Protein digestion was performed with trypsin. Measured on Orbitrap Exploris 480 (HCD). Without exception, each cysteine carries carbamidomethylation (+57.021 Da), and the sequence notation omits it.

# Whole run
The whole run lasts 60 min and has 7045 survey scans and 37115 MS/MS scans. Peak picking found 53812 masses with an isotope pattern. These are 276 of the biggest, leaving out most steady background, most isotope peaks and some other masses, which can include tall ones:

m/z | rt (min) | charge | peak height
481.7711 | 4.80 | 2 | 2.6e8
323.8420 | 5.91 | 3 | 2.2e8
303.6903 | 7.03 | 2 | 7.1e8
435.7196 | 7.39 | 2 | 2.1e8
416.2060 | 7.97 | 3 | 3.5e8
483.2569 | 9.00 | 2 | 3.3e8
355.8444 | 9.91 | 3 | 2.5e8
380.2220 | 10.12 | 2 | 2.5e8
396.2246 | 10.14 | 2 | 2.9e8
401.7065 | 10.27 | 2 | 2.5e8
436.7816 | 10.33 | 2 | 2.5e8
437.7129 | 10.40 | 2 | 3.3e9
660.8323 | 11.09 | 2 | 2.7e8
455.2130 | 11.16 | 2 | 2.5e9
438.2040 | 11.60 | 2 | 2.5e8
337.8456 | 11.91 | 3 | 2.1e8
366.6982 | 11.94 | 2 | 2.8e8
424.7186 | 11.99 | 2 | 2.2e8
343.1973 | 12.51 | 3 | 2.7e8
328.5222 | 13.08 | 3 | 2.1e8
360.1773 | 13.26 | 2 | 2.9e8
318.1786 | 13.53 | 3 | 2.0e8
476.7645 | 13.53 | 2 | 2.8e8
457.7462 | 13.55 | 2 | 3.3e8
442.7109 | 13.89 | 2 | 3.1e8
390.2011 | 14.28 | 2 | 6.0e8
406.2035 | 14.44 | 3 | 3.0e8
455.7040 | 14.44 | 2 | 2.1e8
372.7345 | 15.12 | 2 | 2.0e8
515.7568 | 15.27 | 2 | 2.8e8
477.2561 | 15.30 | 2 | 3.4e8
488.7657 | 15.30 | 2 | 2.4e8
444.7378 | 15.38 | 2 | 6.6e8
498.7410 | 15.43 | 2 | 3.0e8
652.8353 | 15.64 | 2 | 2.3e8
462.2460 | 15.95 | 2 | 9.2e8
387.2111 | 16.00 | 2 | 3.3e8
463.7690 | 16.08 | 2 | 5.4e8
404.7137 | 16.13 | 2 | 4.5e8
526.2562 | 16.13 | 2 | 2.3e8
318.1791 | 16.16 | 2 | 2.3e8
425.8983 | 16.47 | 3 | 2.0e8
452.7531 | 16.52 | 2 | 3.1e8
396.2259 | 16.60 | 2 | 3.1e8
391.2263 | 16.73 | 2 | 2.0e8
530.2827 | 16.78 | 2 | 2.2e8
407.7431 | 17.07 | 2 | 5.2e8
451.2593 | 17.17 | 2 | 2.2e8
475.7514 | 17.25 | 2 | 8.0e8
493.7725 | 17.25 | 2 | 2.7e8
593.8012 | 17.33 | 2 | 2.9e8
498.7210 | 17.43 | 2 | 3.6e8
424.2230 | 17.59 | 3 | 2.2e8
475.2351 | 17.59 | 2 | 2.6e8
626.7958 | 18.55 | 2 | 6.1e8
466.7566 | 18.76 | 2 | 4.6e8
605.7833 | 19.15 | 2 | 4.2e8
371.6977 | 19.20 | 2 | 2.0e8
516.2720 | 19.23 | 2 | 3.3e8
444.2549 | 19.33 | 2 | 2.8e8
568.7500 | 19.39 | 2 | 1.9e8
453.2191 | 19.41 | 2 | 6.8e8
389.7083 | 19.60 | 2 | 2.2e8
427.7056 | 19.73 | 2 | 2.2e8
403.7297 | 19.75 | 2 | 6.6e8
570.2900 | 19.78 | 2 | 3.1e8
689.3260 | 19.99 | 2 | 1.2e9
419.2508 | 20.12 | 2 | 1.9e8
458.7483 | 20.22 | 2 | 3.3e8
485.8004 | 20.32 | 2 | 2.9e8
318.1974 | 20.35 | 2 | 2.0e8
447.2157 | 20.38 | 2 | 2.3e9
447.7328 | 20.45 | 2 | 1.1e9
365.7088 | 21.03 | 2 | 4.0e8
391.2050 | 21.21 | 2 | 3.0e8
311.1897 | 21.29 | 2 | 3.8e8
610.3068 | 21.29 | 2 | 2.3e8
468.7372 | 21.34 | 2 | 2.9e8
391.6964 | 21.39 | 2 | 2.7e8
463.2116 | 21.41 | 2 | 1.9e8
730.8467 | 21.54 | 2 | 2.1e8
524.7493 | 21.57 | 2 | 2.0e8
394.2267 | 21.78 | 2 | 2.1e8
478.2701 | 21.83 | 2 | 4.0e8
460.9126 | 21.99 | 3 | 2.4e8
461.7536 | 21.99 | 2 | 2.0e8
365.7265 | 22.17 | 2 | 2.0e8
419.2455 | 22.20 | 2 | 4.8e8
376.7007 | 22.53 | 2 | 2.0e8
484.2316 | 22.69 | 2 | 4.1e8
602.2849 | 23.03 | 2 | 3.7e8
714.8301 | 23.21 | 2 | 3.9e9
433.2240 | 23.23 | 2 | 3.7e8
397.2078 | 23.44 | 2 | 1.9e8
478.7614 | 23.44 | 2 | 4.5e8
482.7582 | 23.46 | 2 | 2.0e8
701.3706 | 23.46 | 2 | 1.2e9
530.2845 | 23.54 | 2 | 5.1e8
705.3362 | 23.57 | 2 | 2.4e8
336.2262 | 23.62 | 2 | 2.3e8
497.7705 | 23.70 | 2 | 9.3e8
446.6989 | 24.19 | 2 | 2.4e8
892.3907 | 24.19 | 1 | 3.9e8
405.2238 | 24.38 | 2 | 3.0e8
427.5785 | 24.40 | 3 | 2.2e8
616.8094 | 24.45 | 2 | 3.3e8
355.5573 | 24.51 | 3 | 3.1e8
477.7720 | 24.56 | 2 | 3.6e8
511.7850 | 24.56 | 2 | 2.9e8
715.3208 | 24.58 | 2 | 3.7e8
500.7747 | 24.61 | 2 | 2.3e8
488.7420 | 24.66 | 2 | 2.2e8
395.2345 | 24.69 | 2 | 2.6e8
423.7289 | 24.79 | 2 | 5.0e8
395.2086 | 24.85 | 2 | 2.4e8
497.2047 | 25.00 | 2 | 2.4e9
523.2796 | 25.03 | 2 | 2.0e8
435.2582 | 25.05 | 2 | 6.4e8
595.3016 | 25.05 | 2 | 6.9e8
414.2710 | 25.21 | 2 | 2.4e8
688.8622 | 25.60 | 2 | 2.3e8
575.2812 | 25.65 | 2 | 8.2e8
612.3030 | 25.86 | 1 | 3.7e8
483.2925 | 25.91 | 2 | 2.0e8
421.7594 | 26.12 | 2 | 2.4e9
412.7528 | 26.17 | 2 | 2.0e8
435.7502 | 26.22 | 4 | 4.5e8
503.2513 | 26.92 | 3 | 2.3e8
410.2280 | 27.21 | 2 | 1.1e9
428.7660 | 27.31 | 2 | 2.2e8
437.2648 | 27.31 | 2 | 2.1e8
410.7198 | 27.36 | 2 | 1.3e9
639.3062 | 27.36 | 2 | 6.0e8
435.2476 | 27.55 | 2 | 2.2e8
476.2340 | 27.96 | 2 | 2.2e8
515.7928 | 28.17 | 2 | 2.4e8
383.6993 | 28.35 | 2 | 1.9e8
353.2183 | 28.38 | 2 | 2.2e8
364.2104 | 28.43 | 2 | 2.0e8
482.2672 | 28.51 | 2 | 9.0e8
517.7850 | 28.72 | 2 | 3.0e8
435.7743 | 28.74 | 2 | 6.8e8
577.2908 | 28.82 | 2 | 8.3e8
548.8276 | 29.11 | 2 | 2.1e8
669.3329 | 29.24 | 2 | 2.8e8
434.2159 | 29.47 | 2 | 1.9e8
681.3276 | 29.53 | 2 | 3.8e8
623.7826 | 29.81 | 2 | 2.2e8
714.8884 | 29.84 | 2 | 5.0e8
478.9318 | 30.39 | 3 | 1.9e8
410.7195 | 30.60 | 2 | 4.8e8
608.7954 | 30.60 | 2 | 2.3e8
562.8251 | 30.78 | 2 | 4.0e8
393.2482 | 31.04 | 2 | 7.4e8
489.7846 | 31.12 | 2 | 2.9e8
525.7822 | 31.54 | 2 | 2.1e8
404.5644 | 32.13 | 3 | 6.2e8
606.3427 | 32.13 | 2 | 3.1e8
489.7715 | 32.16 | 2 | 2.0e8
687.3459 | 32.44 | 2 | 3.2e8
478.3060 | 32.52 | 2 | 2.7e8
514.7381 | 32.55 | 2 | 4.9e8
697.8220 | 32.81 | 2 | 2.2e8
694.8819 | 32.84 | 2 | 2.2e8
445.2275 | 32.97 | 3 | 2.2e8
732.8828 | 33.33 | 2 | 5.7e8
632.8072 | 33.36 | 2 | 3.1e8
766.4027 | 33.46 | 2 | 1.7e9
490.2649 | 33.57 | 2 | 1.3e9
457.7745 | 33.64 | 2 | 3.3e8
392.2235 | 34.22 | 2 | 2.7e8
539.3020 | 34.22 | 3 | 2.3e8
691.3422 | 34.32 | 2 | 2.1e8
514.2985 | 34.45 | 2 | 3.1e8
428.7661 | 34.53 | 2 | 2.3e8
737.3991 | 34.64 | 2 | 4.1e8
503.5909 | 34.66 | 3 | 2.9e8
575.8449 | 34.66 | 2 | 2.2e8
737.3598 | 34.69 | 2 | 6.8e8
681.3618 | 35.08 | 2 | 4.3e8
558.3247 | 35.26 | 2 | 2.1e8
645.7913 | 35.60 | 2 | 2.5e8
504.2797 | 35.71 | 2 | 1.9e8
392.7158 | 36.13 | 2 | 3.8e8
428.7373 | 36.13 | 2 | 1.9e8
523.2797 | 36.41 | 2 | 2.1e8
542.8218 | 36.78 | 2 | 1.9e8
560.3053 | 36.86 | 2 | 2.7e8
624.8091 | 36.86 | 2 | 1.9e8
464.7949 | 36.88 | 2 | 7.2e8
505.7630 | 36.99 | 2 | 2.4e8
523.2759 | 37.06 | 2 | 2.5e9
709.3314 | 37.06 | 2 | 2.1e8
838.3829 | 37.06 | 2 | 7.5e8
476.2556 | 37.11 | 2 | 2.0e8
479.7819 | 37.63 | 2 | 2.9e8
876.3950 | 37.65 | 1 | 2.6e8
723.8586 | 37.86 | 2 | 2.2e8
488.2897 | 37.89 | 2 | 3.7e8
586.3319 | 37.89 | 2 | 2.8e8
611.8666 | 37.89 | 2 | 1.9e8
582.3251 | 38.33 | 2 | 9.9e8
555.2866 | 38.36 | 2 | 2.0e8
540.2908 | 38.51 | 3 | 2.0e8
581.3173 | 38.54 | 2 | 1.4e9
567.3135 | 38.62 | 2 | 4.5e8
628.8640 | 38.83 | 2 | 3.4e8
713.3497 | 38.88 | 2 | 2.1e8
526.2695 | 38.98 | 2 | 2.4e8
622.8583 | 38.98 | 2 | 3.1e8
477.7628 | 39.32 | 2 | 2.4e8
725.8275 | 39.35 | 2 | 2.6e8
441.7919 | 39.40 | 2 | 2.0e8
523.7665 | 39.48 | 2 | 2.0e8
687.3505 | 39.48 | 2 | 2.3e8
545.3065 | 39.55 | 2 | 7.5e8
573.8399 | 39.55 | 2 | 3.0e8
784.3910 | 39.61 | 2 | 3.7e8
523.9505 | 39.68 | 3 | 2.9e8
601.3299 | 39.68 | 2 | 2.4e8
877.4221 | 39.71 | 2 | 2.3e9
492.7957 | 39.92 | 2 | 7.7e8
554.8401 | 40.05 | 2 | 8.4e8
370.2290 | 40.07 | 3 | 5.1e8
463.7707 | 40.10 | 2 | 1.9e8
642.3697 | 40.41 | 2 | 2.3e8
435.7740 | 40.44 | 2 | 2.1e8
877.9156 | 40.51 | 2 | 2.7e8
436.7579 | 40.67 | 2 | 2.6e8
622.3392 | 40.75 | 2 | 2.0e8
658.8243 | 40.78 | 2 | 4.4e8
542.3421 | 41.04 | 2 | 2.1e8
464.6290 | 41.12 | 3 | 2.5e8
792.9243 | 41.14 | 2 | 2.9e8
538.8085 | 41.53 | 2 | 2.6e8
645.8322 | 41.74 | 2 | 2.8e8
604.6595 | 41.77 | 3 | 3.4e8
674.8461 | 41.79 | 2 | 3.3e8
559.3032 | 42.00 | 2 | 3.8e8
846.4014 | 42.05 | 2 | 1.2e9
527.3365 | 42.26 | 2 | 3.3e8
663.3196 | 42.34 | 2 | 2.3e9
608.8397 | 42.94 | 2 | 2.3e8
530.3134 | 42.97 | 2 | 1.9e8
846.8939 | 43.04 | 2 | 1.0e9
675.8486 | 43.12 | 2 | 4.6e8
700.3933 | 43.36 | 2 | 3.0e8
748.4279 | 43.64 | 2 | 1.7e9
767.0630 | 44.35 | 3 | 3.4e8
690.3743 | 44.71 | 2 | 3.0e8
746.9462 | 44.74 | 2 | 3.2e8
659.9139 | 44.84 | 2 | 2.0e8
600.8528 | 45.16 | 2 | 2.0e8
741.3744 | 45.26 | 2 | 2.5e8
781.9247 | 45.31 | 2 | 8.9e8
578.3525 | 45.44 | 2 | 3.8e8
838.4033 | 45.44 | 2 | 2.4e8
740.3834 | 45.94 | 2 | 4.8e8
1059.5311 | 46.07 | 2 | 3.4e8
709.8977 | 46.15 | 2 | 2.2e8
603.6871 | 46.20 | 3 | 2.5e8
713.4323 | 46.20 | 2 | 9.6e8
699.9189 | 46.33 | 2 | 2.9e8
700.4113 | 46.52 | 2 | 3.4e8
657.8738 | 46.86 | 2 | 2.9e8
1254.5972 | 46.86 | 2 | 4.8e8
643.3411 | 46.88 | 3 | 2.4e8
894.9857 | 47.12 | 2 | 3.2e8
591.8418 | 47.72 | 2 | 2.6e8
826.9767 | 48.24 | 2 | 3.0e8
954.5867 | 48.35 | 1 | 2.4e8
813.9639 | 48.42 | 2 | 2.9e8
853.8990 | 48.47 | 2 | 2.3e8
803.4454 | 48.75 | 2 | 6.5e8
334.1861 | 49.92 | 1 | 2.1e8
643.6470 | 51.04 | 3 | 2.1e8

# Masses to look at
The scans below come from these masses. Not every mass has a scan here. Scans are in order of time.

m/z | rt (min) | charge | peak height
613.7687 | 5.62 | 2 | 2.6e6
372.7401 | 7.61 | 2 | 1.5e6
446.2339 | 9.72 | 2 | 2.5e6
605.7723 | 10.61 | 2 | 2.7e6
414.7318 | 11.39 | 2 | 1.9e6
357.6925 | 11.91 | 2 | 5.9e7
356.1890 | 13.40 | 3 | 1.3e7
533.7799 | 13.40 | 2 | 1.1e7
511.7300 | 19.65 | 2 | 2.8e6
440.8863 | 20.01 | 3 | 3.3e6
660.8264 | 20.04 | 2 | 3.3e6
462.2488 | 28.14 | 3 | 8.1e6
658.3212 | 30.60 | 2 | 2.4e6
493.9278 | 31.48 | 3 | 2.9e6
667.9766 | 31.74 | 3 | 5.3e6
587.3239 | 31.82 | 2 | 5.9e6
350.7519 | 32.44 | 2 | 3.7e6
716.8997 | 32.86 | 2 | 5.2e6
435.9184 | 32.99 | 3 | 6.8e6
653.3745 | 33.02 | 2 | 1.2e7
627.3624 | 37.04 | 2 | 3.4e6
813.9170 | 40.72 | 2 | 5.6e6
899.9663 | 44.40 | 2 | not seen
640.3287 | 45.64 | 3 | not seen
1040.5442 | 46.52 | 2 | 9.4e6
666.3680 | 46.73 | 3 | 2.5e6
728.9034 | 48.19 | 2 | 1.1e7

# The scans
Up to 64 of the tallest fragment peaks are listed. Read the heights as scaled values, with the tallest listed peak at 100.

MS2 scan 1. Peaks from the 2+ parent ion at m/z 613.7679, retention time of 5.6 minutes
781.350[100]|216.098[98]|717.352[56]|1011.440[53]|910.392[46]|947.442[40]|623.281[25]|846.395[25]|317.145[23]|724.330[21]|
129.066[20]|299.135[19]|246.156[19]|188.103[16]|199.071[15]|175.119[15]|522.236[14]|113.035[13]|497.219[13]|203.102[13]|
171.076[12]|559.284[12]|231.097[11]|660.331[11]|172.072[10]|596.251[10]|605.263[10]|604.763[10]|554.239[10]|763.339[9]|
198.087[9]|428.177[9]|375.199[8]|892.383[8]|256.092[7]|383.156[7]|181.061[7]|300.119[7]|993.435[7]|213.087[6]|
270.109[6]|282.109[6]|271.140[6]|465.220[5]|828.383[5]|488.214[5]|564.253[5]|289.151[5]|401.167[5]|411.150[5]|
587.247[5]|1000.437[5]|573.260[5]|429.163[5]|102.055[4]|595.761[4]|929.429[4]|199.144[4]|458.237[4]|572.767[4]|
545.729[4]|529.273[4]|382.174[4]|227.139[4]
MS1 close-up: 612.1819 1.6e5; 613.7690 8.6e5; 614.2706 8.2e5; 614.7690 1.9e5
Putative peptide: TNTEGTTM[Oxidation]EAR (high, 99%)
Explained peaks:
- E immonium, 102.055
- y1, 175.119
- a2, 188.103
- b2-H2O, 198.087
- b2-NH3, 199.071
- internal-TT, 203.102
- internal-TE-H2O, 213.087
- b2, 216.098
- internal-TE, 231.097
- y2, 246.156
- a3, 289.151
- b3-H2O, 299.135
- b3-NH3, 300.119
- b3, 317.145
- y3, 375.199
- y7-H2O(2+), 382.174
- b4-H2O, 428.177
- b4-NH3, 429.163
- y4-CH4SO, 458.237
- y9-H2O(2+), 497.219
- y4, 522.236
- y10-H2O(2+), 554.239
- y5-CH4SO, 559.284
- prec-H2O(2+), 604.763
- prec-H2O(2+) iso1, 605.263
- y5, 623.281
- y6-CH4SO, 660.331
- y7-CH4SO, 717.352
- y6, 724.330
- y7-H2O, 763.339
- y7, 781.350
- y8-CH4SO, 846.395
- y8-H2O, 892.383
- y8, 910.392
- y9-CH4SO, 947.442
- y9-H2O, 993.435
- y9, 1011.440

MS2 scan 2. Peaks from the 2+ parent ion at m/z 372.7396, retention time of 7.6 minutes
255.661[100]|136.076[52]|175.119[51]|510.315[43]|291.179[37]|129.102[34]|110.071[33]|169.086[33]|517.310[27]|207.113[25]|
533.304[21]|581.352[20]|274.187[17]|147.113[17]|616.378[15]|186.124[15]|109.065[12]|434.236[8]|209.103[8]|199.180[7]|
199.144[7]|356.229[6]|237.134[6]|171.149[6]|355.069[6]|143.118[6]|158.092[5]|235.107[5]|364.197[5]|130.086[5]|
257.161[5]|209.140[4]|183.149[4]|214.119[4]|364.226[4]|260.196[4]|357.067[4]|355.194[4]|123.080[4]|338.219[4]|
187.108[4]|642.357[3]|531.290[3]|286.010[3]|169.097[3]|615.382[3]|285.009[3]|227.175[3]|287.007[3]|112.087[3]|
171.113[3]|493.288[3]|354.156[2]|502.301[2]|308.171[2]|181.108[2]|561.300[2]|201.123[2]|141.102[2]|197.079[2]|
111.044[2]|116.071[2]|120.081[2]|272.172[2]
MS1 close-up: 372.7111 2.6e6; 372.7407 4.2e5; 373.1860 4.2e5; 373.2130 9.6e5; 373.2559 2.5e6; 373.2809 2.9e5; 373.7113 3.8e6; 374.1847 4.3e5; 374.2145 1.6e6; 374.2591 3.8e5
Putative peptide: KVSAALR (fairly high, 90%)
Explained peaks:
- R-NH3 immonium, 112.087
- y1-NH3, 158.092
- y1, 175.119
- prec-NH3(2+), 364.226
- y5, 517.310
- y6, 616.378

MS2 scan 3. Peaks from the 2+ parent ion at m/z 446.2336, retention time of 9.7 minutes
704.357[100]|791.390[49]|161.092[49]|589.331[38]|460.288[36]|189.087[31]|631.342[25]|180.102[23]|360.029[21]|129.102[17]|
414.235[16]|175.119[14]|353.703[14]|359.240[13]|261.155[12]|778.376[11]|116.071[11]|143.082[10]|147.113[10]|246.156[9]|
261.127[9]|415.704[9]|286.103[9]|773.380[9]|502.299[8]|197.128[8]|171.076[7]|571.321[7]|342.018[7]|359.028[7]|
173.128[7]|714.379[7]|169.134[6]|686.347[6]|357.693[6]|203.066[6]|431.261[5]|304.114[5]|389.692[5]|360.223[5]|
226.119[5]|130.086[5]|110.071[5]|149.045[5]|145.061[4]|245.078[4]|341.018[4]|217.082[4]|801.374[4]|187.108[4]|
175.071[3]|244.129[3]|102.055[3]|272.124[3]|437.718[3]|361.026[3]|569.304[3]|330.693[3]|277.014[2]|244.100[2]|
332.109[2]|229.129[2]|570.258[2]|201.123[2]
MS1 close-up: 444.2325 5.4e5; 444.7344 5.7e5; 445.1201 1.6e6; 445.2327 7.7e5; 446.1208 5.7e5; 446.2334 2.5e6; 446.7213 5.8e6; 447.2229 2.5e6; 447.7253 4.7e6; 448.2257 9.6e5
Putative peptide: LM[Oxidation]EAAVNK (high, 99%)
Explained peaks:
- E immonium, 102.055
- y1-H2O, 129.102
- y1-NH3, 130.086
- y1, 147.113
- b2-CH4SO, 197.128
- y2-NH3, 244.129
- b2, 261.127
- y2, 261.155
- y7-CH4SO(2+), 357.693
- y3, 360.223
- y7(2+), 389.692
- y4-NH3, 414.235
- y4, 431.261
- prec-NH3(2+), 437.718
- y5, 502.299
- y6, 631.342
- y7-CH4SO, 714.379
- y7, 778.376
Probably co-isolated: TSDETLAR/2 at m/z 446.72, with y1 175.119, b2 189.087, y2 246.156, b3 304.114, y3 359.240, y4 460.288, y5 589.331, y6 704.357, y7 791.390

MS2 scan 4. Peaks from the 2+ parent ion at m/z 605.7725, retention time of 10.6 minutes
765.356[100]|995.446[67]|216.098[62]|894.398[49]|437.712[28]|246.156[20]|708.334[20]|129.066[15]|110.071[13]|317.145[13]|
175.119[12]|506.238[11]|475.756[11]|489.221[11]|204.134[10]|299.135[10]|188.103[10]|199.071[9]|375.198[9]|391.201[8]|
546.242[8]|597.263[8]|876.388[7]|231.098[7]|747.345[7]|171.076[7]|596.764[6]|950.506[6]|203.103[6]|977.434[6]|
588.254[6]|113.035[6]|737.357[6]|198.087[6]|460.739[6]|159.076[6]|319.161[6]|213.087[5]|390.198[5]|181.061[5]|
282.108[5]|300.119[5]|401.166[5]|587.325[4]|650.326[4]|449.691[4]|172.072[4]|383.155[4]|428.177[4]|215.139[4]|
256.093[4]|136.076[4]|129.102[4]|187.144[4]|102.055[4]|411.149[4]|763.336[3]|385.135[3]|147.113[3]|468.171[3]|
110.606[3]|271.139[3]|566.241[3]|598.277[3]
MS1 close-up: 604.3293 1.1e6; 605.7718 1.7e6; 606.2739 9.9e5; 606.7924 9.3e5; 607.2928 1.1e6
Relative to scan 1, the neutral mass is about 15.99 Da lighter. Recurring here: scan 1's b2, b3, y1, y2 and y3. Shifted by that mass: scan 1's y4 to 506.238, y6 to 708.334, y7 to 765.356, y8 to 894.398, y9 to 995.446.
Putative peptide: TNTEGTTMEAR (high, 99%)
Explained peaks:
- E immonium, 102.055
- internal-GT, 159.076
- y1, 175.119
- a2, 188.103
- b2-H2O, 198.087
- b2-NH3, 199.071
- internal-TT, 203.103
- internal-TE-H2O, 213.087
- b2, 216.098
- internal-TE, 231.098
- y2, 246.156
- b3-H2O, 299.135
- b3-NH3, 300.119
- b3, 317.145
- y3, 375.198
- b4-H2O, 428.177
- y4, 506.238
- y10-H2O(2+), 546.242
- prec-H2O(2+), 596.764
- prec-NH3(2+), 597.263
- y6, 708.334
- y7-H2O, 747.345
- y7, 765.356
- y8-H2O, 876.388
- y8, 894.398
- y9-H2O, 977.434
- y9, 995.446

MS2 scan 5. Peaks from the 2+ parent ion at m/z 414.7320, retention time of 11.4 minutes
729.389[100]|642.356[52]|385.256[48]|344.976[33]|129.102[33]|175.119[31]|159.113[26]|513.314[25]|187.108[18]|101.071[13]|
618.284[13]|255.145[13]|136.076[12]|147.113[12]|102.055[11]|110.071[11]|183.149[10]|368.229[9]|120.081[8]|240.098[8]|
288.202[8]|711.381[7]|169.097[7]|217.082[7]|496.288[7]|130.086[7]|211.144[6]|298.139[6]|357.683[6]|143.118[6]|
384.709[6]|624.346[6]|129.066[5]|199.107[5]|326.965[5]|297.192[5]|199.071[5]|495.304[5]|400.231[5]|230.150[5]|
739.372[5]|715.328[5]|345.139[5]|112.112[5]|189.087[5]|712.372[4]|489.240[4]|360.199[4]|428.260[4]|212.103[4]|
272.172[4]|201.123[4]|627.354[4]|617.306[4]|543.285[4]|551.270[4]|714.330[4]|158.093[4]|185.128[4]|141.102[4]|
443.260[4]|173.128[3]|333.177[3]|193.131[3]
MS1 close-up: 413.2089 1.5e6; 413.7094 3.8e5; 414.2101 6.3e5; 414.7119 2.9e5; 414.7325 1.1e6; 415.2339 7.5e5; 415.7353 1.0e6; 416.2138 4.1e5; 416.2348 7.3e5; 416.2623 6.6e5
Putative peptide: VSEQPIR (high, 99%)
Explained peaks:
- Q immonium, 101.071
- E immonium, 102.055
- y1-NH3, 158.093
- a2, 159.113
- b2-H2O, 169.097
- y1, 175.119
- internal-PI-CO, 183.149
- b2, 187.108
- internal-SE-CO, 189.087
- internal-SE-H2O, 199.071
- internal-PI, 211.144
- internal-SE, 217.082
- y2, 288.202
- b3-H2O, 298.139
- internal-SEQ, 345.139
- y3-NH3, 368.229
- y3, 385.256
- y4-H2O, 495.304
- y4-NH3, 496.288
- y4, 513.314
- y5-H2O, 624.346
- y5, 642.356
- y6-H2O, 711.381
- y6, 729.389

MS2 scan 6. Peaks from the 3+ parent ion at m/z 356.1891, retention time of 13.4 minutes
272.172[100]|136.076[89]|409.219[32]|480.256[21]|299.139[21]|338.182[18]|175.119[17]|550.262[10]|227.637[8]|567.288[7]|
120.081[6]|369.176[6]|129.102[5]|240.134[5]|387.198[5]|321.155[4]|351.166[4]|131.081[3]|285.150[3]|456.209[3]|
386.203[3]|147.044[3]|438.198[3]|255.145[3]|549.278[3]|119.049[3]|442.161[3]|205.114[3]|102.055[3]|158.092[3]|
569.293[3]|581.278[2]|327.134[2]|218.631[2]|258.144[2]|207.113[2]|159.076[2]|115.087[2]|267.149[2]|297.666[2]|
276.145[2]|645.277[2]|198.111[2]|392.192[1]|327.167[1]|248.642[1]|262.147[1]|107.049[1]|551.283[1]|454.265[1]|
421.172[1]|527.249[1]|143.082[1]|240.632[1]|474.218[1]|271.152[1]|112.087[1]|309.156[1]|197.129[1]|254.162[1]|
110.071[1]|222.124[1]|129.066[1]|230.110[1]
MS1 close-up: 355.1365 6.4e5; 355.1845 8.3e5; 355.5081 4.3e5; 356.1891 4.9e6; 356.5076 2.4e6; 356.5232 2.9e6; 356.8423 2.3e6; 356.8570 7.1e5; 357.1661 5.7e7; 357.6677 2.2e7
Putative peptide: EKEISAAYR (high, 99%)
Explained peaks:
- a1, 102.055
- R-NH3 immonium, 112.087
- internal-AA-CO, 115.087
- internal-SA-CO, 131.081
- Y immonium, 136.076
- internal-AA, 143.082
- y1-NH3, 158.092
- internal-SA, 159.076
- y1, 175.119
- y3(2+), 205.114
- b2-H2O, 240.134
- y4(2+), 240.632
- b2, 258.144
- b5-H2O(2+), 285.150
- y2-NH3, 321.155
- y2, 338.182
- b3-H2O, 369.176
- y3-NH3, 392.192
- y3, 409.219
- y4, 480.256
- y5-H2O, 549.278
- y5-NH3, 550.262
- y5, 567.288
- b5-H2O, 569.293

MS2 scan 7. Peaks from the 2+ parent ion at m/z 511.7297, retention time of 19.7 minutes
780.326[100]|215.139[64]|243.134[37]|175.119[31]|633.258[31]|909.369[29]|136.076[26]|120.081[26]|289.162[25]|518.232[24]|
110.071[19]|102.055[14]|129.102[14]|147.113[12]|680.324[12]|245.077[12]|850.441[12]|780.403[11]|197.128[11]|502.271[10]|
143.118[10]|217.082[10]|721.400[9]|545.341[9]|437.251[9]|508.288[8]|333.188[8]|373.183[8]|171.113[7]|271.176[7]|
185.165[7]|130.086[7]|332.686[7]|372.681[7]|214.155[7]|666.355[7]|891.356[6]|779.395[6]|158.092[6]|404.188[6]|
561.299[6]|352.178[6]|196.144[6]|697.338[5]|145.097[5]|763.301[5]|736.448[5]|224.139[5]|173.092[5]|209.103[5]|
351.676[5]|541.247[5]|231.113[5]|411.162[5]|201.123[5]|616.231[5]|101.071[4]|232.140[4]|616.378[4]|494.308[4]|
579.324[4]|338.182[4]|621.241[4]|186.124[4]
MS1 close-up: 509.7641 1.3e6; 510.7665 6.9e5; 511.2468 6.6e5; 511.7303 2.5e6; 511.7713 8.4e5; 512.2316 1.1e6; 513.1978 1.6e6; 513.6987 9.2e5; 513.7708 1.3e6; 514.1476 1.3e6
Putative peptide: no confident match

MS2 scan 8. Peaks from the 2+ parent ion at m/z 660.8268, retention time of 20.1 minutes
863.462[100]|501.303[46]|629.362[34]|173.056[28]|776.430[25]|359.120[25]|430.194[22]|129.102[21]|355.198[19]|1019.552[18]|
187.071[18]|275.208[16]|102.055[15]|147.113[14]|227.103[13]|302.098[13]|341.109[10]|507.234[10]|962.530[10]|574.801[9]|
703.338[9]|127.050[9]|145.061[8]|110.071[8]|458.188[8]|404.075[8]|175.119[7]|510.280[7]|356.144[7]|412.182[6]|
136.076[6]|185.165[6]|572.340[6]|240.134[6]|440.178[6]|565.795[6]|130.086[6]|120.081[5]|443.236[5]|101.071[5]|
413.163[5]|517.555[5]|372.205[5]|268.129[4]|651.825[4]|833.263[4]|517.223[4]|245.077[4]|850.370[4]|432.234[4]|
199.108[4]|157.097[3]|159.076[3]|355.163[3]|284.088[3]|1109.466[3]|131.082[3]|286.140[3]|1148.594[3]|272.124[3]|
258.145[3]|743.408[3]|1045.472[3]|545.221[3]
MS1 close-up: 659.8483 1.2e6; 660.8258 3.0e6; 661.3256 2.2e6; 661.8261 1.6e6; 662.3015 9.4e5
Putative peptide: GDEGVSFGAPEKK (high, 99%)
Explained peaks:
- E immonium, 102.055
- F immonium, 120.081
- y1-H2O, 129.102
- y1-NH3, 130.086
- a2, 145.061
- y1, 147.113
- internal-GV, 157.097
- internal-EG-CO, 159.076
- b2, 173.056
- internal-EG, 187.071
- internal-PE-CO, 199.108
- internal-PE, 227.103
- internal-EK-H2O, 240.134
- internal-DE, 245.077
- internal-EK, 258.145
- internal-EGV-H2O, 268.129
- y2, 275.208
- b3-H2O, 284.088
- internal-EGV, 286.140
- b3, 302.098
- b4-H2O, 341.109
- internal-GAPE, 355.163
- internal-PEK, 355.198
- b4, 359.120
- a5, 430.194
- y8(2+), 432.234
- b5-H2O, 440.178
- b5, 458.188
- y4, 501.303
- y10(2+), 510.280
- a6, 517.223
- b6, 545.221
- y11-H2O(2+), 565.795
- y5, 572.340
- y11(2+), 574.801
- y6, 629.362
- prec-H2O(2+), 651.825
- y7, 776.430
- y8, 863.462
- y9, 962.530
- y10, 1019.552
- y11, 1148.594

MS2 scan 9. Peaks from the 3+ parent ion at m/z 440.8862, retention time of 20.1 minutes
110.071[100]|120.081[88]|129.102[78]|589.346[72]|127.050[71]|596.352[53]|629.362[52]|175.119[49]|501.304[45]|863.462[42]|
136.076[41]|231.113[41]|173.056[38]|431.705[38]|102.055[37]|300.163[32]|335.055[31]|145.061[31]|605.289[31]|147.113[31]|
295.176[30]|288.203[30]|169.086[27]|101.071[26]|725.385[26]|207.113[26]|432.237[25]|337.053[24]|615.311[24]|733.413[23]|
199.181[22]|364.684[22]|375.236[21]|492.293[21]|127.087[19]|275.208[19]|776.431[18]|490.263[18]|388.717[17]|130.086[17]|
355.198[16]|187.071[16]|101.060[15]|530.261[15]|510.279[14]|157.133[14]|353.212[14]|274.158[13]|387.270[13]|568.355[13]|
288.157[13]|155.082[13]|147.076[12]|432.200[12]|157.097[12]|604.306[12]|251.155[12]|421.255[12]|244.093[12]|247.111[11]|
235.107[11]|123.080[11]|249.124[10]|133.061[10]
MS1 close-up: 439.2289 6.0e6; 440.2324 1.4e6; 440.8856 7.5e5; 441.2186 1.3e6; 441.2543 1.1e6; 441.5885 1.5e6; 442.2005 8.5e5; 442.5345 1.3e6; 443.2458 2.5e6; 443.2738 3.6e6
The same neutral mass as scan 8, in a different charge state and at about the same time. Shared peaks include that scan's y1, y2, y4, y6, y7, y8, y8(2+) and y10(2+).
Putative peptide: GDEGVSFGAPEKK (high, 99%)
Explained peaks:
- E immonium, 102.055
- F immonium, 120.081
- y1-H2O, 129.102
- y1-NH3, 130.086
- a2, 145.061
- y1, 147.113
- b2, 173.056
- y4(2+), 251.155
- y2, 275.208
- internal-PEK, 355.198
- y7(2+), 388.717
- y8(2+), 432.237
- y4, 501.304
- y10(2+), 510.279
- y6, 629.362
- y7, 776.431
- y8, 863.462

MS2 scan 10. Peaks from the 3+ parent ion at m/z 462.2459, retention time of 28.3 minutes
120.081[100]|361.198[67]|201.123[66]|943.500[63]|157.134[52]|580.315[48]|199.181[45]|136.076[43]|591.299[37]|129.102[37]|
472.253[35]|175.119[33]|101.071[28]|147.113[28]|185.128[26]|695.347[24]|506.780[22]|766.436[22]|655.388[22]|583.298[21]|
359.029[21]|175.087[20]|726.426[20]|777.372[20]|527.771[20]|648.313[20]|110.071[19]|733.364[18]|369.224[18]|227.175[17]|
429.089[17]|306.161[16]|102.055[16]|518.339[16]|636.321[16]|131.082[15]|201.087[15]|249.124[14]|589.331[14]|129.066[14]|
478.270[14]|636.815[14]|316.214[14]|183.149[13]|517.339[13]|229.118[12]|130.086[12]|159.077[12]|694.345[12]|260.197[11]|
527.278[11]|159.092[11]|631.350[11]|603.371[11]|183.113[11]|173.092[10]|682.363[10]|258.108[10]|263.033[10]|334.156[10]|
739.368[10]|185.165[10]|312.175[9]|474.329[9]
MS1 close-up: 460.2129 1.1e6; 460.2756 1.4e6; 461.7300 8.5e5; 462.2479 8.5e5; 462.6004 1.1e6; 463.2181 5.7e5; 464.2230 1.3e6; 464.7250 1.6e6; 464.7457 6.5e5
Putative peptide: LAEQPIEKDWR (high, 99%)
Explained peaks:
- Q immonium, 101.071
- E immonium, 102.055
- a2, 157.134
- W immonium, 159.092
- y1, 175.119
- b2, 185.128
- y2, 361.198
- y7(2+), 472.253
- y8-H2O(2+), 527.278
- y8-NH3(2+), 527.771
- y10(2+), 636.321
- y5, 733.364
- y7, 943.500

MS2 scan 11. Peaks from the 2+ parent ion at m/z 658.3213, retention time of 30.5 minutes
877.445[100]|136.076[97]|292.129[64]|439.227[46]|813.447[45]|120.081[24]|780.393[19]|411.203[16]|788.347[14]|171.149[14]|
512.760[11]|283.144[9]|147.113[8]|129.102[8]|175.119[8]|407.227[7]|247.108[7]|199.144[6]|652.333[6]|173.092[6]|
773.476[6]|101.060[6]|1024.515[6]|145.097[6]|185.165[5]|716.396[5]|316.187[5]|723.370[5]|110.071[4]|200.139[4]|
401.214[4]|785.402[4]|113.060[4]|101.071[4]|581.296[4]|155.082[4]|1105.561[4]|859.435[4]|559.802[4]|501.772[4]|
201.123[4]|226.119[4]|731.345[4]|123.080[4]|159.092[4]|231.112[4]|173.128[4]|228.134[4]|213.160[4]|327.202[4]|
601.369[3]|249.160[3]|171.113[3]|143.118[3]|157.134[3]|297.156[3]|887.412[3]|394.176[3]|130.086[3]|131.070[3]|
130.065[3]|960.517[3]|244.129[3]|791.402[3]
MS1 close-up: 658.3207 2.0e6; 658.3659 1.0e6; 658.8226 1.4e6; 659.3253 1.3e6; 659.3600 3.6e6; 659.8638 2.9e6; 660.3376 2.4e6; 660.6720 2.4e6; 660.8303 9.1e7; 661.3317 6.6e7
Putative peptide: AGYFPGAASM[Oxidation]TVK (high, 99%)
Explained peaks:
- a2, 101.071
- F immonium, 120.081
- y1-H2O, 129.102
- y1-NH3, 130.086
- Y immonium, 136.076
- y1, 147.113
- internal-PG, 155.082
- internal-TV-CO, 173.128
- internal-TV, 201.123
- internal-PGA, 226.119
- b3, 292.129
- internal-PGAA, 297.156
- y9-CH4SO(2+), 407.227
- y9(2+), 439.227
- y10(2+), 512.760
- y5, 581.296
- y6, 652.333
- y8-CH4SO, 716.396
- y7, 723.370
- y8, 780.393
- y9-CH4SO, 813.447
- y9-H2O, 859.435
- y9, 877.445
- y10-CH4SO, 960.517
- y10, 1024.515

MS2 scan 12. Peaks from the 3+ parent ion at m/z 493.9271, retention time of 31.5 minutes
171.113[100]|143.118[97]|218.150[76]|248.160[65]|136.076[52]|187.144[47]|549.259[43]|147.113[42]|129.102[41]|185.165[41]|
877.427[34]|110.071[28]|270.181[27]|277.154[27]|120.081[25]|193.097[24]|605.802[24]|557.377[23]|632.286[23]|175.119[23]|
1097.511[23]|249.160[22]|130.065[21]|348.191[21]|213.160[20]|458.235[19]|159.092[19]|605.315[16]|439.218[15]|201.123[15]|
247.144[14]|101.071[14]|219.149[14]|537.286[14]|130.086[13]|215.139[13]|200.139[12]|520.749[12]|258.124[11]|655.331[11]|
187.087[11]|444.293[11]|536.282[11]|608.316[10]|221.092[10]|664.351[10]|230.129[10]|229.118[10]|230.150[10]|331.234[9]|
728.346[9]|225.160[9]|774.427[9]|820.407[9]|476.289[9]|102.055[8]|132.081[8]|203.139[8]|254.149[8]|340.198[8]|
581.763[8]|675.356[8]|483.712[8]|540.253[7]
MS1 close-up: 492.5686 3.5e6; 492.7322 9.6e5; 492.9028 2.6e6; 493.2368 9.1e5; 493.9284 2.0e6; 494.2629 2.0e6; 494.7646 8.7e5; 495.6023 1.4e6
Putative peptide: VAVLGYGSQGHAHAL (high, 98%)
Explained peaks:
- Q immonium, 101.071
- H immonium, 110.071
- Y immonium, 136.076
- a2, 143.118
- b2, 171.113
- y2, 203.139
- b3, 270.181
- y3, 340.198
- y9(2+), 439.218
- y10(2+), 520.749
- y11-H2O(2+), 540.253
- y11(2+), 549.259
- y6, 605.315
- y12(2+), 605.802
- y13(2+), 655.331
- y8, 820.407
- y9, 877.427
- y11, 1097.511

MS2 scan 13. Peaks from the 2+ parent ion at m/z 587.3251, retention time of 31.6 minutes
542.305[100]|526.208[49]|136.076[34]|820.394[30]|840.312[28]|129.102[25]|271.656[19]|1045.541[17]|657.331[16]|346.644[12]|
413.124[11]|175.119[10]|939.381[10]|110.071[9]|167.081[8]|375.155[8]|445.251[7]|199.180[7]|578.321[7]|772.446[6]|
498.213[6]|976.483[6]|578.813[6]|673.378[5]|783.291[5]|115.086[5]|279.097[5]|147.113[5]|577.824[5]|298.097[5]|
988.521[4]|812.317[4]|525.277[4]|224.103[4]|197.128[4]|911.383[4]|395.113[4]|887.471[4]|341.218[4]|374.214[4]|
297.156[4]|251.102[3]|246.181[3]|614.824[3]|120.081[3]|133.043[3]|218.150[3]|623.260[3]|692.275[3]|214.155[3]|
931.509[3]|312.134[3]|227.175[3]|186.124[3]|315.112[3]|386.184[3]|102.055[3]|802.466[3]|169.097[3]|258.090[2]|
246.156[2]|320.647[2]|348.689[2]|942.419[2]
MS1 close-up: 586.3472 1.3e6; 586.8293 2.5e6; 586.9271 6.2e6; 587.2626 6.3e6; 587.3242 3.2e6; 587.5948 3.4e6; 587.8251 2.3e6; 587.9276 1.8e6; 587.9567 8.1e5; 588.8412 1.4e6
Putative peptide: KGTDVQAWIR (fairly high, 90%)
Explained peaks:
- b2-NH3, 169.097
- y1, 175.119
- b2, 186.124
- prec-H2O(2+), 578.321
- prec-NH3(2+), 578.813
- y5, 673.378
- y6, 772.446
- y7, 887.471
- y8, 988.521
- y9, 1045.541

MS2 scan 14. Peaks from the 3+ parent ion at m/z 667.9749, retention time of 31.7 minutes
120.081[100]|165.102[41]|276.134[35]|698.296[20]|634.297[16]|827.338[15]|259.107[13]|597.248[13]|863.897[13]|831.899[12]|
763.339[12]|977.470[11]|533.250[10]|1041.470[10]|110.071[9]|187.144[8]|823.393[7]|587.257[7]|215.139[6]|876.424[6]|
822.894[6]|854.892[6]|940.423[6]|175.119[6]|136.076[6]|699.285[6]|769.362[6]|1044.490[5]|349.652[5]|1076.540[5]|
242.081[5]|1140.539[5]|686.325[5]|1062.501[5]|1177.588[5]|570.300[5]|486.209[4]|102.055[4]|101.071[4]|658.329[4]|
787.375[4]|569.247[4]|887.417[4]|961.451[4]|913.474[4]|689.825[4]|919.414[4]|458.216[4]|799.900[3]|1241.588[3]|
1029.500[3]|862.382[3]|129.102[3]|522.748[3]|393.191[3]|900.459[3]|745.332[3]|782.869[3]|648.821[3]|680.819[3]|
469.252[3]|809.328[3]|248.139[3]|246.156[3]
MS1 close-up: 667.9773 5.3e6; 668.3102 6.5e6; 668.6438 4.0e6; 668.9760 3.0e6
Putative peptide: FQYGQHTVTLETGM[Oxidation]M[Oxidation]AR (high, 99%)
Explained peaks:
- Q immonium, 101.071
- E immonium, 102.055
- H immonium, 110.071
- F immonium, 120.081
- Y immonium, 136.076
- y1, 175.119
- internal-TL-CO, 187.144
- internal-TL, 215.139
- y2, 246.156
- a2, 248.139
- b2-NH3, 259.107
- b2, 276.134
- y6(2+), 349.652
- y3, 393.191
- internal-YGQH, 486.209
- b9-H2O(2+), 522.748
- y5-CH4SO, 533.250
- y5, 597.248
- y6-CH4SO, 634.297
- y12-H2O(2+), 680.819
- y12(2+), 689.825
- y6, 698.296
- y7-CH4SO, 763.339
- y7-H2O, 809.328
- y7, 827.338
- y15-CH4SO(2+), 831.899
- y15-H2O(2+), 854.892
- b7, 862.382
- y15(2+), 863.897
- y8-CH4SO, 876.424
- y16-NH3(2+), 919.414
- y8, 940.423
- b8, 961.451
- y9-CH4SO, 977.470
- y9, 1041.470
- b9-H2O, 1044.490
- b9, 1062.501
- y10-CH4SO, 1076.540
- y10, 1140.539
- y11-CH4SO, 1177.588
- y11, 1241.588

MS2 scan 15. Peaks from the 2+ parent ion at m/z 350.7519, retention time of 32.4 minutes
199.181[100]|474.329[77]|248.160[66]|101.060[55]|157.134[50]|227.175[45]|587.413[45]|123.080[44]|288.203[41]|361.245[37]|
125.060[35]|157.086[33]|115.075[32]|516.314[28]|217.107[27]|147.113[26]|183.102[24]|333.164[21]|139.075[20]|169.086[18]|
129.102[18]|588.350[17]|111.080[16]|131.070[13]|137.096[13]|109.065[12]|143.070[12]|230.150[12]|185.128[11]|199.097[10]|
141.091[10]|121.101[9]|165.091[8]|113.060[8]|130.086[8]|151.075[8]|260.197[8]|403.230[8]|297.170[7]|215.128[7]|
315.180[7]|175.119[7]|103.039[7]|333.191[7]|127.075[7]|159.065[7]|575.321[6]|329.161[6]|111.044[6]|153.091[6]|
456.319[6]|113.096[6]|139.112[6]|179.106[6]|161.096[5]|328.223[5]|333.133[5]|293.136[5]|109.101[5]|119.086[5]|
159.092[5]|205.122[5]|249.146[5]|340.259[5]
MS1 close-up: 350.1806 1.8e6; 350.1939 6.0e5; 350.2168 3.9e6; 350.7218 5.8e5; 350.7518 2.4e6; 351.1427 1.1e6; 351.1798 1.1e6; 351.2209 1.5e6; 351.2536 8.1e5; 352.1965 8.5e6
Putative peptide: no peptide assigned

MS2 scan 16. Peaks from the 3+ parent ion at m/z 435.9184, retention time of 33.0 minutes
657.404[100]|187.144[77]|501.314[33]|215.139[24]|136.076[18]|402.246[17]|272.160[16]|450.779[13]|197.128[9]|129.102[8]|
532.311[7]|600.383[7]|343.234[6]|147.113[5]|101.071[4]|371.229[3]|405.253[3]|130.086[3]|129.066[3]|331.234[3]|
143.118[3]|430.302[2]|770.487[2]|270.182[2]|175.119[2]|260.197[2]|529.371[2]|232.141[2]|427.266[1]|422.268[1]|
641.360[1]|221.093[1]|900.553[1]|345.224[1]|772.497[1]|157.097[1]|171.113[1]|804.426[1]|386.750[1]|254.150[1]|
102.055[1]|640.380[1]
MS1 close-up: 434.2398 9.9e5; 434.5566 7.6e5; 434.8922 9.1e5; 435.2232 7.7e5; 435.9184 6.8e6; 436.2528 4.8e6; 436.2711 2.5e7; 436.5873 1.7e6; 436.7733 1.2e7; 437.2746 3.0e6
Putative peptide: EIYGADKVVALK (high, 99%)
Explained peaks:
- a1, 102.055
- y1-H2O, 129.102
- y1-NH3, 130.086
- Y immonium, 136.076
- y1, 147.113
- a2, 215.139
- y2, 260.197
- internal-VVA, 270.182
- y3, 331.234
- y7(2+), 386.750
- y8(2+), 422.268
- y4, 430.302
- y9(2+), 450.779
- y5, 529.371
- y10(2+), 532.311
- y7, 772.497
- y9, 900.553
Probably co-isolated: TLGVVGLGR/2 at m/z 436.27, with y1 175.119, y2 232.141, b3 272.160, y3 345.224, b4 371.229, y4 402.246, y5 501.314, y6 600.383, y7 657.404, y8 770.487

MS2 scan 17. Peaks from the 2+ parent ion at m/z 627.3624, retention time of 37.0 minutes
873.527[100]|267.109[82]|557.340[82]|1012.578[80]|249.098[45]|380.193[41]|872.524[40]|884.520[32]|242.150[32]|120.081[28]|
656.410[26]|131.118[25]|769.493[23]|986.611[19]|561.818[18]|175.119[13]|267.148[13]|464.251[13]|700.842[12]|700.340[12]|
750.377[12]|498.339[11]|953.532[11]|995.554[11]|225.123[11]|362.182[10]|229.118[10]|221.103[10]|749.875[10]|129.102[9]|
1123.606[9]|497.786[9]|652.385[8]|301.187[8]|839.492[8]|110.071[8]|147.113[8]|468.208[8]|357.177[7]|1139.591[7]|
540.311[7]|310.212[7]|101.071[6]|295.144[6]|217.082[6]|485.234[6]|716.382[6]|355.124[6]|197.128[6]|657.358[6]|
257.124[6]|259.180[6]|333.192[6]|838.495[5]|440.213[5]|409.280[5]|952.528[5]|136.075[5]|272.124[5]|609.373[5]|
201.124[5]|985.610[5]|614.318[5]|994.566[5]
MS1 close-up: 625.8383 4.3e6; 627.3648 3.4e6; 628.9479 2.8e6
Putative peptide: IQQDLVPVSVR (high, 99%)
Explained peaks:
- Q immonium, 101.071
- y1, 175.119
- b2-NH3, 225.123
- b2, 242.150
- internal-LVP, 310.212
- internal-QDL, 357.177
- internal-LVPV, 409.280
- b4-NH3, 468.208
- b4, 485.234
- y9-H2O(2+), 497.786
- y5-NH3, 540.311
- y5, 557.340
- y10-H2O(2+), 561.818
- y6, 656.410
- y7, 769.493
- y8, 884.520
- y9-H2O, 994.566
- y9-NH3, 995.554
- y9, 1012.578
- y10-NH3, 1123.606
Probably co-isolated: EHIPVLVYGPK/2 at m/z 626.36, with y1 147.113, b2 267.109, y3 301.187, b3 380.193, y4 464.251, y8 872.524, y9 985.610

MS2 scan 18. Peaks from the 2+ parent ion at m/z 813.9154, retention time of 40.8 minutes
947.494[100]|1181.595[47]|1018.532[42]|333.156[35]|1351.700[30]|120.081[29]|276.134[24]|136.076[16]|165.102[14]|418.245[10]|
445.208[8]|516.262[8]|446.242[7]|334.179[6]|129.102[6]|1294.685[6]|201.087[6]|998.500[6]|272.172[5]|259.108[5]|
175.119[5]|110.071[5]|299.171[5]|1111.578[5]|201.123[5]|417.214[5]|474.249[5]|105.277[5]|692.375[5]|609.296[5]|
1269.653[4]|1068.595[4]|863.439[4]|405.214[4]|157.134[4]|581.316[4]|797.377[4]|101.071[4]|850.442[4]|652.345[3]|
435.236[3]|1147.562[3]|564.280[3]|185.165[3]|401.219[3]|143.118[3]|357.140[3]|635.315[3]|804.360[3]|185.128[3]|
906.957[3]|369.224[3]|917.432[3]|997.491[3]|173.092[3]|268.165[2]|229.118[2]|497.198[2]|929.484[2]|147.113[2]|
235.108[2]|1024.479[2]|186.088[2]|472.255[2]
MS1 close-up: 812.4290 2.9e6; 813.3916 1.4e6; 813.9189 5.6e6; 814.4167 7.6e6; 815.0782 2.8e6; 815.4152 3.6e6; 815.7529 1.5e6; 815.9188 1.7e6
Putative peptide: FQGLYAPSAGTVYPR (high, 99%)
Explained peaks:
- Q immonium, 101.071
- F immonium, 120.081
- Y immonium, 136.076
- y1, 175.119
- internal-QG, 186.088
- internal-TV, 201.123
- internal-YA, 235.108
- b2-NH3, 259.108
- y2, 272.172
- b2, 276.134
- internal-QGL, 299.171
- b3, 333.156
- internal-GLY, 334.179
- internal-GLYA, 405.214
- y8-NH3(2+), 417.214
- a4, 418.245
- y3, 435.236
- b4, 446.242
- y9(2+), 474.249
- y6, 692.375
- y8, 850.442
- y9-H2O, 929.484
- y9, 947.494
- y10, 1018.532
- y11, 1181.595
- y12, 1294.685
- y13, 1351.700

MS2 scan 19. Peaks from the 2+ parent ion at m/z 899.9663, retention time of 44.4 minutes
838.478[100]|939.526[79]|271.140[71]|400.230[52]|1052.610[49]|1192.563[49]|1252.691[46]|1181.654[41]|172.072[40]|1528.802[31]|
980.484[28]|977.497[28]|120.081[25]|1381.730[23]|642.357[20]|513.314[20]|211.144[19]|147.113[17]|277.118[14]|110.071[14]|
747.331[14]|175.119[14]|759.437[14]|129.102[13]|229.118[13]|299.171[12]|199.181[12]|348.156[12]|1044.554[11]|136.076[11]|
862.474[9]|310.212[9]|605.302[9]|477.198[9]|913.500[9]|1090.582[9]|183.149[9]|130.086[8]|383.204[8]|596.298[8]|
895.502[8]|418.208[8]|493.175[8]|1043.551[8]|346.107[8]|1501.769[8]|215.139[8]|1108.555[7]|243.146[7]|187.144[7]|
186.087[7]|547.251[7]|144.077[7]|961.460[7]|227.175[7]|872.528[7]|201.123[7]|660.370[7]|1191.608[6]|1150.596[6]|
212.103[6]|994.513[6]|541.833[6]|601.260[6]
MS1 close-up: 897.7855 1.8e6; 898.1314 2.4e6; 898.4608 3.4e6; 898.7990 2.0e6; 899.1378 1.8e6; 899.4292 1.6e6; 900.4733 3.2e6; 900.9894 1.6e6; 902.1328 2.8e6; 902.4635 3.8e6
Putative peptide: NGVFEAEITPVEIPQR (high, 99%)
Explained peaks:
- F immonium, 120.081
- a2, 144.077
- b2, 172.072
- y1, 175.119
- internal-IP-CO, 183.149
- internal-IT-CO, 187.144
- internal-VE-CO, 201.123
- internal-IP, 211.144
- internal-IT, 215.139
- internal-VE, 229.118
- a3, 243.146
- b3, 271.140
- internal-FE, 277.118
- internal-FEA, 348.156
- y3-NH3, 383.204
- y3, 400.230
- b4, 418.208
- internal-FEAE, 477.198
- y4, 513.314
- b5, 547.251
- b6-NH3, 601.260
- y5, 642.357
- b7, 747.331
- y7, 838.478
- y8, 939.526
- b9, 961.460
- y9, 1052.610
- y10, 1181.654
- y11, 1252.691
- y12, 1381.730
- y13, 1528.802

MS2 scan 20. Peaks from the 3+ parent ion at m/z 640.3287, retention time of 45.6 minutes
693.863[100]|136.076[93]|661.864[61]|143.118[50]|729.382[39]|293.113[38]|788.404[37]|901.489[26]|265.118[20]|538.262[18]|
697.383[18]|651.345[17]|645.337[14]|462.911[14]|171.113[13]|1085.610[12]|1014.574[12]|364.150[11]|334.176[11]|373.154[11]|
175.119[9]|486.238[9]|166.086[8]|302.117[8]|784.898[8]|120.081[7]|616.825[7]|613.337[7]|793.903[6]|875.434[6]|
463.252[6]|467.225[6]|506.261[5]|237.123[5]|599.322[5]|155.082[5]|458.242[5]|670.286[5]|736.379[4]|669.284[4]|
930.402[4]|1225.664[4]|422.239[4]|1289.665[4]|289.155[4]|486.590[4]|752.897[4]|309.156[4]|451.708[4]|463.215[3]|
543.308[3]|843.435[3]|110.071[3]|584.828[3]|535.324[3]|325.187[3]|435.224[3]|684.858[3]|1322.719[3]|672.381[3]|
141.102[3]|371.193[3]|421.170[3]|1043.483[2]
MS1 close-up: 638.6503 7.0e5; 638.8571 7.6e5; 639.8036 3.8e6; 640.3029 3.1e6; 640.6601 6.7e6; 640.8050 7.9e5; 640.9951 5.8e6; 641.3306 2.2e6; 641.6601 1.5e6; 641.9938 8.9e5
Putative peptide: GIYEAPAMALLHLAYER with an M+1 precursor (fairly high, 90%)
Explained peaks:
- H immonium, 110.071
- Y immonium, 136.076
- a2, 143.118
- b2, 171.113
- y1, 175.119
- b3, 334.176
- internal-YEA, 364.150
- a4, 435.224
- b4, 463.215
- y3, 467.225
- y4, 538.262
- y9(2+), 543.308
- y5, 651.345
- y6, 788.404
- y7, 901.489
- y8, 1014.574
- y9, 1085.610

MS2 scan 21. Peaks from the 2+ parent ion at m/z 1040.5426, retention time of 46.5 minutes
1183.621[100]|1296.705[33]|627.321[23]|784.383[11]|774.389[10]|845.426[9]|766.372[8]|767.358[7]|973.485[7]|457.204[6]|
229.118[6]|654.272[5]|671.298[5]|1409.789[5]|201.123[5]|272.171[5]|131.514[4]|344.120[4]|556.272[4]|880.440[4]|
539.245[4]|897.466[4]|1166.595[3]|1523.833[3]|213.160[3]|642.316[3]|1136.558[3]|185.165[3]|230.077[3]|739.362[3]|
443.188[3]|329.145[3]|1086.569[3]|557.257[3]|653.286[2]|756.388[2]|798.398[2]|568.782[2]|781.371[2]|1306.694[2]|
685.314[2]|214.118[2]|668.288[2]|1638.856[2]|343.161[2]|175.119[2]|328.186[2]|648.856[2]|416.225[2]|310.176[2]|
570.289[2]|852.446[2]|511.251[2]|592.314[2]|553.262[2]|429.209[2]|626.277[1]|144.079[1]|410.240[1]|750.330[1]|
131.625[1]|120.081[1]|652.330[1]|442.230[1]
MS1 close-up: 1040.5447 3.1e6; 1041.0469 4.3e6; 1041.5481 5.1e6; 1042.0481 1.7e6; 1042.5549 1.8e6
Putative peptide: EVVNDNILPLQAFPNGSPR (high, 99%)
Explained peaks:
- F immonium, 120.081
- y1, 175.119
- a2, 201.123
- internal-VN, 214.118
- b2, 229.118
- internal-ND, 230.077
- y2, 272.171
- b3-H2O, 310.176
- b3, 328.186
- internal-VND, 329.145
- internal-DNI, 343.161
- internal-NDN, 344.120
- internal-PLQA, 410.240
- y4, 416.225
- b4, 442.230
- internal-VNDN, 443.188
- internal-NDNI, 457.204
- b5-H2O, 539.245
- b5, 557.257
- y11(2+), 592.314
- y6, 627.321
- y12(2+), 648.856
- b6-H2O, 653.286
- b6-NH3, 654.272
- b6, 671.298
- a7, 756.388
- b7-H2O, 766.372
- b7-NH3, 767.358
- y7, 774.389
- b7, 784.383
- y8, 845.426
- b8-NH3, 880.440
- b8, 897.466
- y9, 973.485
- y10, 1086.569
- y11-NH3, 1166.595
- y11, 1183.621
- y12, 1296.705
- b12, 1306.694
- y13, 1409.789
- y14, 1523.833
- y15, 1638.856

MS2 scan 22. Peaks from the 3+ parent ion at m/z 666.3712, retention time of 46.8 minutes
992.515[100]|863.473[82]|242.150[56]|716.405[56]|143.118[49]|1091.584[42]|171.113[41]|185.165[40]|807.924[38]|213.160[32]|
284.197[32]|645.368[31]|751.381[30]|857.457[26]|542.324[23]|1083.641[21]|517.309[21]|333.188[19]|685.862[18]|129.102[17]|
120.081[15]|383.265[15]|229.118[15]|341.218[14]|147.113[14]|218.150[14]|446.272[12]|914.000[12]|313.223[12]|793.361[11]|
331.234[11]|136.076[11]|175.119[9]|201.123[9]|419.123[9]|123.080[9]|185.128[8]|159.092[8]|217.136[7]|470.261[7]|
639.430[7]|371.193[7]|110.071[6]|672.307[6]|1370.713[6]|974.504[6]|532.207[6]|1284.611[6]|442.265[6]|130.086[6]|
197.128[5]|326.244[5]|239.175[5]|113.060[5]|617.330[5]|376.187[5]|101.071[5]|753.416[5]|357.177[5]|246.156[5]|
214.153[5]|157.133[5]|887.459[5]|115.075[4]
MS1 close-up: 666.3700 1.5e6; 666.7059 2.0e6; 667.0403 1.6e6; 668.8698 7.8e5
Putative peptide: AVIVIMGDDPKEDLAVLAK (high, 99%)
Explained peaks:
- y1-H2O, 129.102
- y1-NH3, 130.086
- a2, 143.118
- y1, 147.113
- b2, 171.113
- y2-NH3, 201.123
- y2, 218.150
- b3, 284.197
- y3-H2O, 313.223
- internal-IVI, 326.244
- y3, 331.234
- b4, 383.265
- internal-MGDD, 419.123
- y10(2+), 542.324
- y13(2+), 685.862
- y14(2+), 751.381
- y15(2+), 807.924
- y16(2+), 857.457
- y17(2+), 914.000
- y10, 1083.641
- y13, 1370.713
Probably co-isolated: AGIVEFAQALSAR/2 at m/z 666.87, with y1 175.119, b3 242.150, y2 246.156, y3 333.188, b4 341.218, y4 446.272, b5 470.261, y5 517.309, b6 617.330, y6 645.368, y7 716.405, y8 863.473, b9 887.459, y9 992.515, y10 1091.584

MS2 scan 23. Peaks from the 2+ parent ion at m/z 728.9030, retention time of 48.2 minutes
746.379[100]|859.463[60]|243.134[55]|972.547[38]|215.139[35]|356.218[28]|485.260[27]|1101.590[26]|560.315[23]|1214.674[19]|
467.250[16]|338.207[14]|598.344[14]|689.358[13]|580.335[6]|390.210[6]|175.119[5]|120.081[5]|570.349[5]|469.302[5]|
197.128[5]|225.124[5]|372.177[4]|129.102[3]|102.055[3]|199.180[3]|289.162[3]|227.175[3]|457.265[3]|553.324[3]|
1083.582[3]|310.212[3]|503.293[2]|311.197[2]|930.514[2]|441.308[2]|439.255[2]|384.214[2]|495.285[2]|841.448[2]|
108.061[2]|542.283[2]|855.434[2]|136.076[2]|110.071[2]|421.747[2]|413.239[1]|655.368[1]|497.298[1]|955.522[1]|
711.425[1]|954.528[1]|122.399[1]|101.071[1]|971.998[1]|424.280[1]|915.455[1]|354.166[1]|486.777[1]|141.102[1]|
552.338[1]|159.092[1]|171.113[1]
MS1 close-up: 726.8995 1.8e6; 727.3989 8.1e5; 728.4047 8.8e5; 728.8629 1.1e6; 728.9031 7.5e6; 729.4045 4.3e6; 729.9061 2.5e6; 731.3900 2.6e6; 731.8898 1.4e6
Putative peptide: EILELIGEGLTNR (high, 99%)
Explained peaks:
- a1, 102.055
- internal-IG, 171.113
- y1, 175.119
- internal-IL-CO, 199.180
- a2, 215.139
- b2-H2O, 225.124
- internal-IL, 227.175
- b2, 243.134
- y2, 289.162
- b3-H2O, 338.207
- b3, 356.218
- y3, 390.210
- internal-ELIG, 413.239
- a4, 457.265
- b4-H2O, 467.250
- internal-ILEL, 469.302
- b4, 485.260
- y9(2+), 486.777
- y4, 503.293
- y5, 560.315
- a5, 570.349
- b5-H2O, 580.335
- b5, 598.344
- y6, 689.358
- b6, 711.425
- y7, 746.379
- y8-H2O, 841.448
- y8, 859.463
- y9-NH3, 955.522
- y9, 972.547
- y10-H2O, 1083.582
- y10, 1101.590
- y11, 1214.674

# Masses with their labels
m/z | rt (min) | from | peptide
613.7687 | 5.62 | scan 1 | TNTEGTTM[Oxidation]EAR
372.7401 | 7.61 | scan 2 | KVSAALR
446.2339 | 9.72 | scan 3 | LM[Oxidation]EAAVNK
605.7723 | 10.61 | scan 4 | TNTEGTTMEAR
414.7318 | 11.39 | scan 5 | VSEQPIR
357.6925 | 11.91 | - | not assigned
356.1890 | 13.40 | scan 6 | EKEISAAYR
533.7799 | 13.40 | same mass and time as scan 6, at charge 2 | EKEISAAYR
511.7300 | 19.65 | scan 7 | not assigned
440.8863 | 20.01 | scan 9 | GDEGVSFGAPEKK
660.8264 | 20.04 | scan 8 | GDEGVSFGAPEKK
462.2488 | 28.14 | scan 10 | LAEQPIEKDWR
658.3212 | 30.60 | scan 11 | AGYFPGAASM[Oxidation]TVK
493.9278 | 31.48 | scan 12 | VAVLGYGSQGHAHAL
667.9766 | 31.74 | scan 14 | FQYGQHTVTLETGM[Oxidation]M[Oxidation]AR
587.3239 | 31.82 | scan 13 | KGTDVQAWIR
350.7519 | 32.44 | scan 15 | not assigned
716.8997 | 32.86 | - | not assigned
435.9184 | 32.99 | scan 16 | EIYGADKVVALK
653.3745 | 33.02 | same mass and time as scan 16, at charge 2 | EIYGADKVVALK
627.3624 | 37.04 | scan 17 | IQQDLVPVSVR
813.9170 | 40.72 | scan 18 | FQGLYAPSAGTVYPR
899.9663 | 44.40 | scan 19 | NGVFEAEITPVEIPQR
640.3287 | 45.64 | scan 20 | GIYEAPAMALLHLAYER with an M+1 precursor
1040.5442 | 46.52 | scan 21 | EVVNDNILPLQAFPNGSPR
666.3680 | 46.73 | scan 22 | AVIVIMGDDPKEDLAVLAK
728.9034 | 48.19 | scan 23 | EILELIGEGLTNR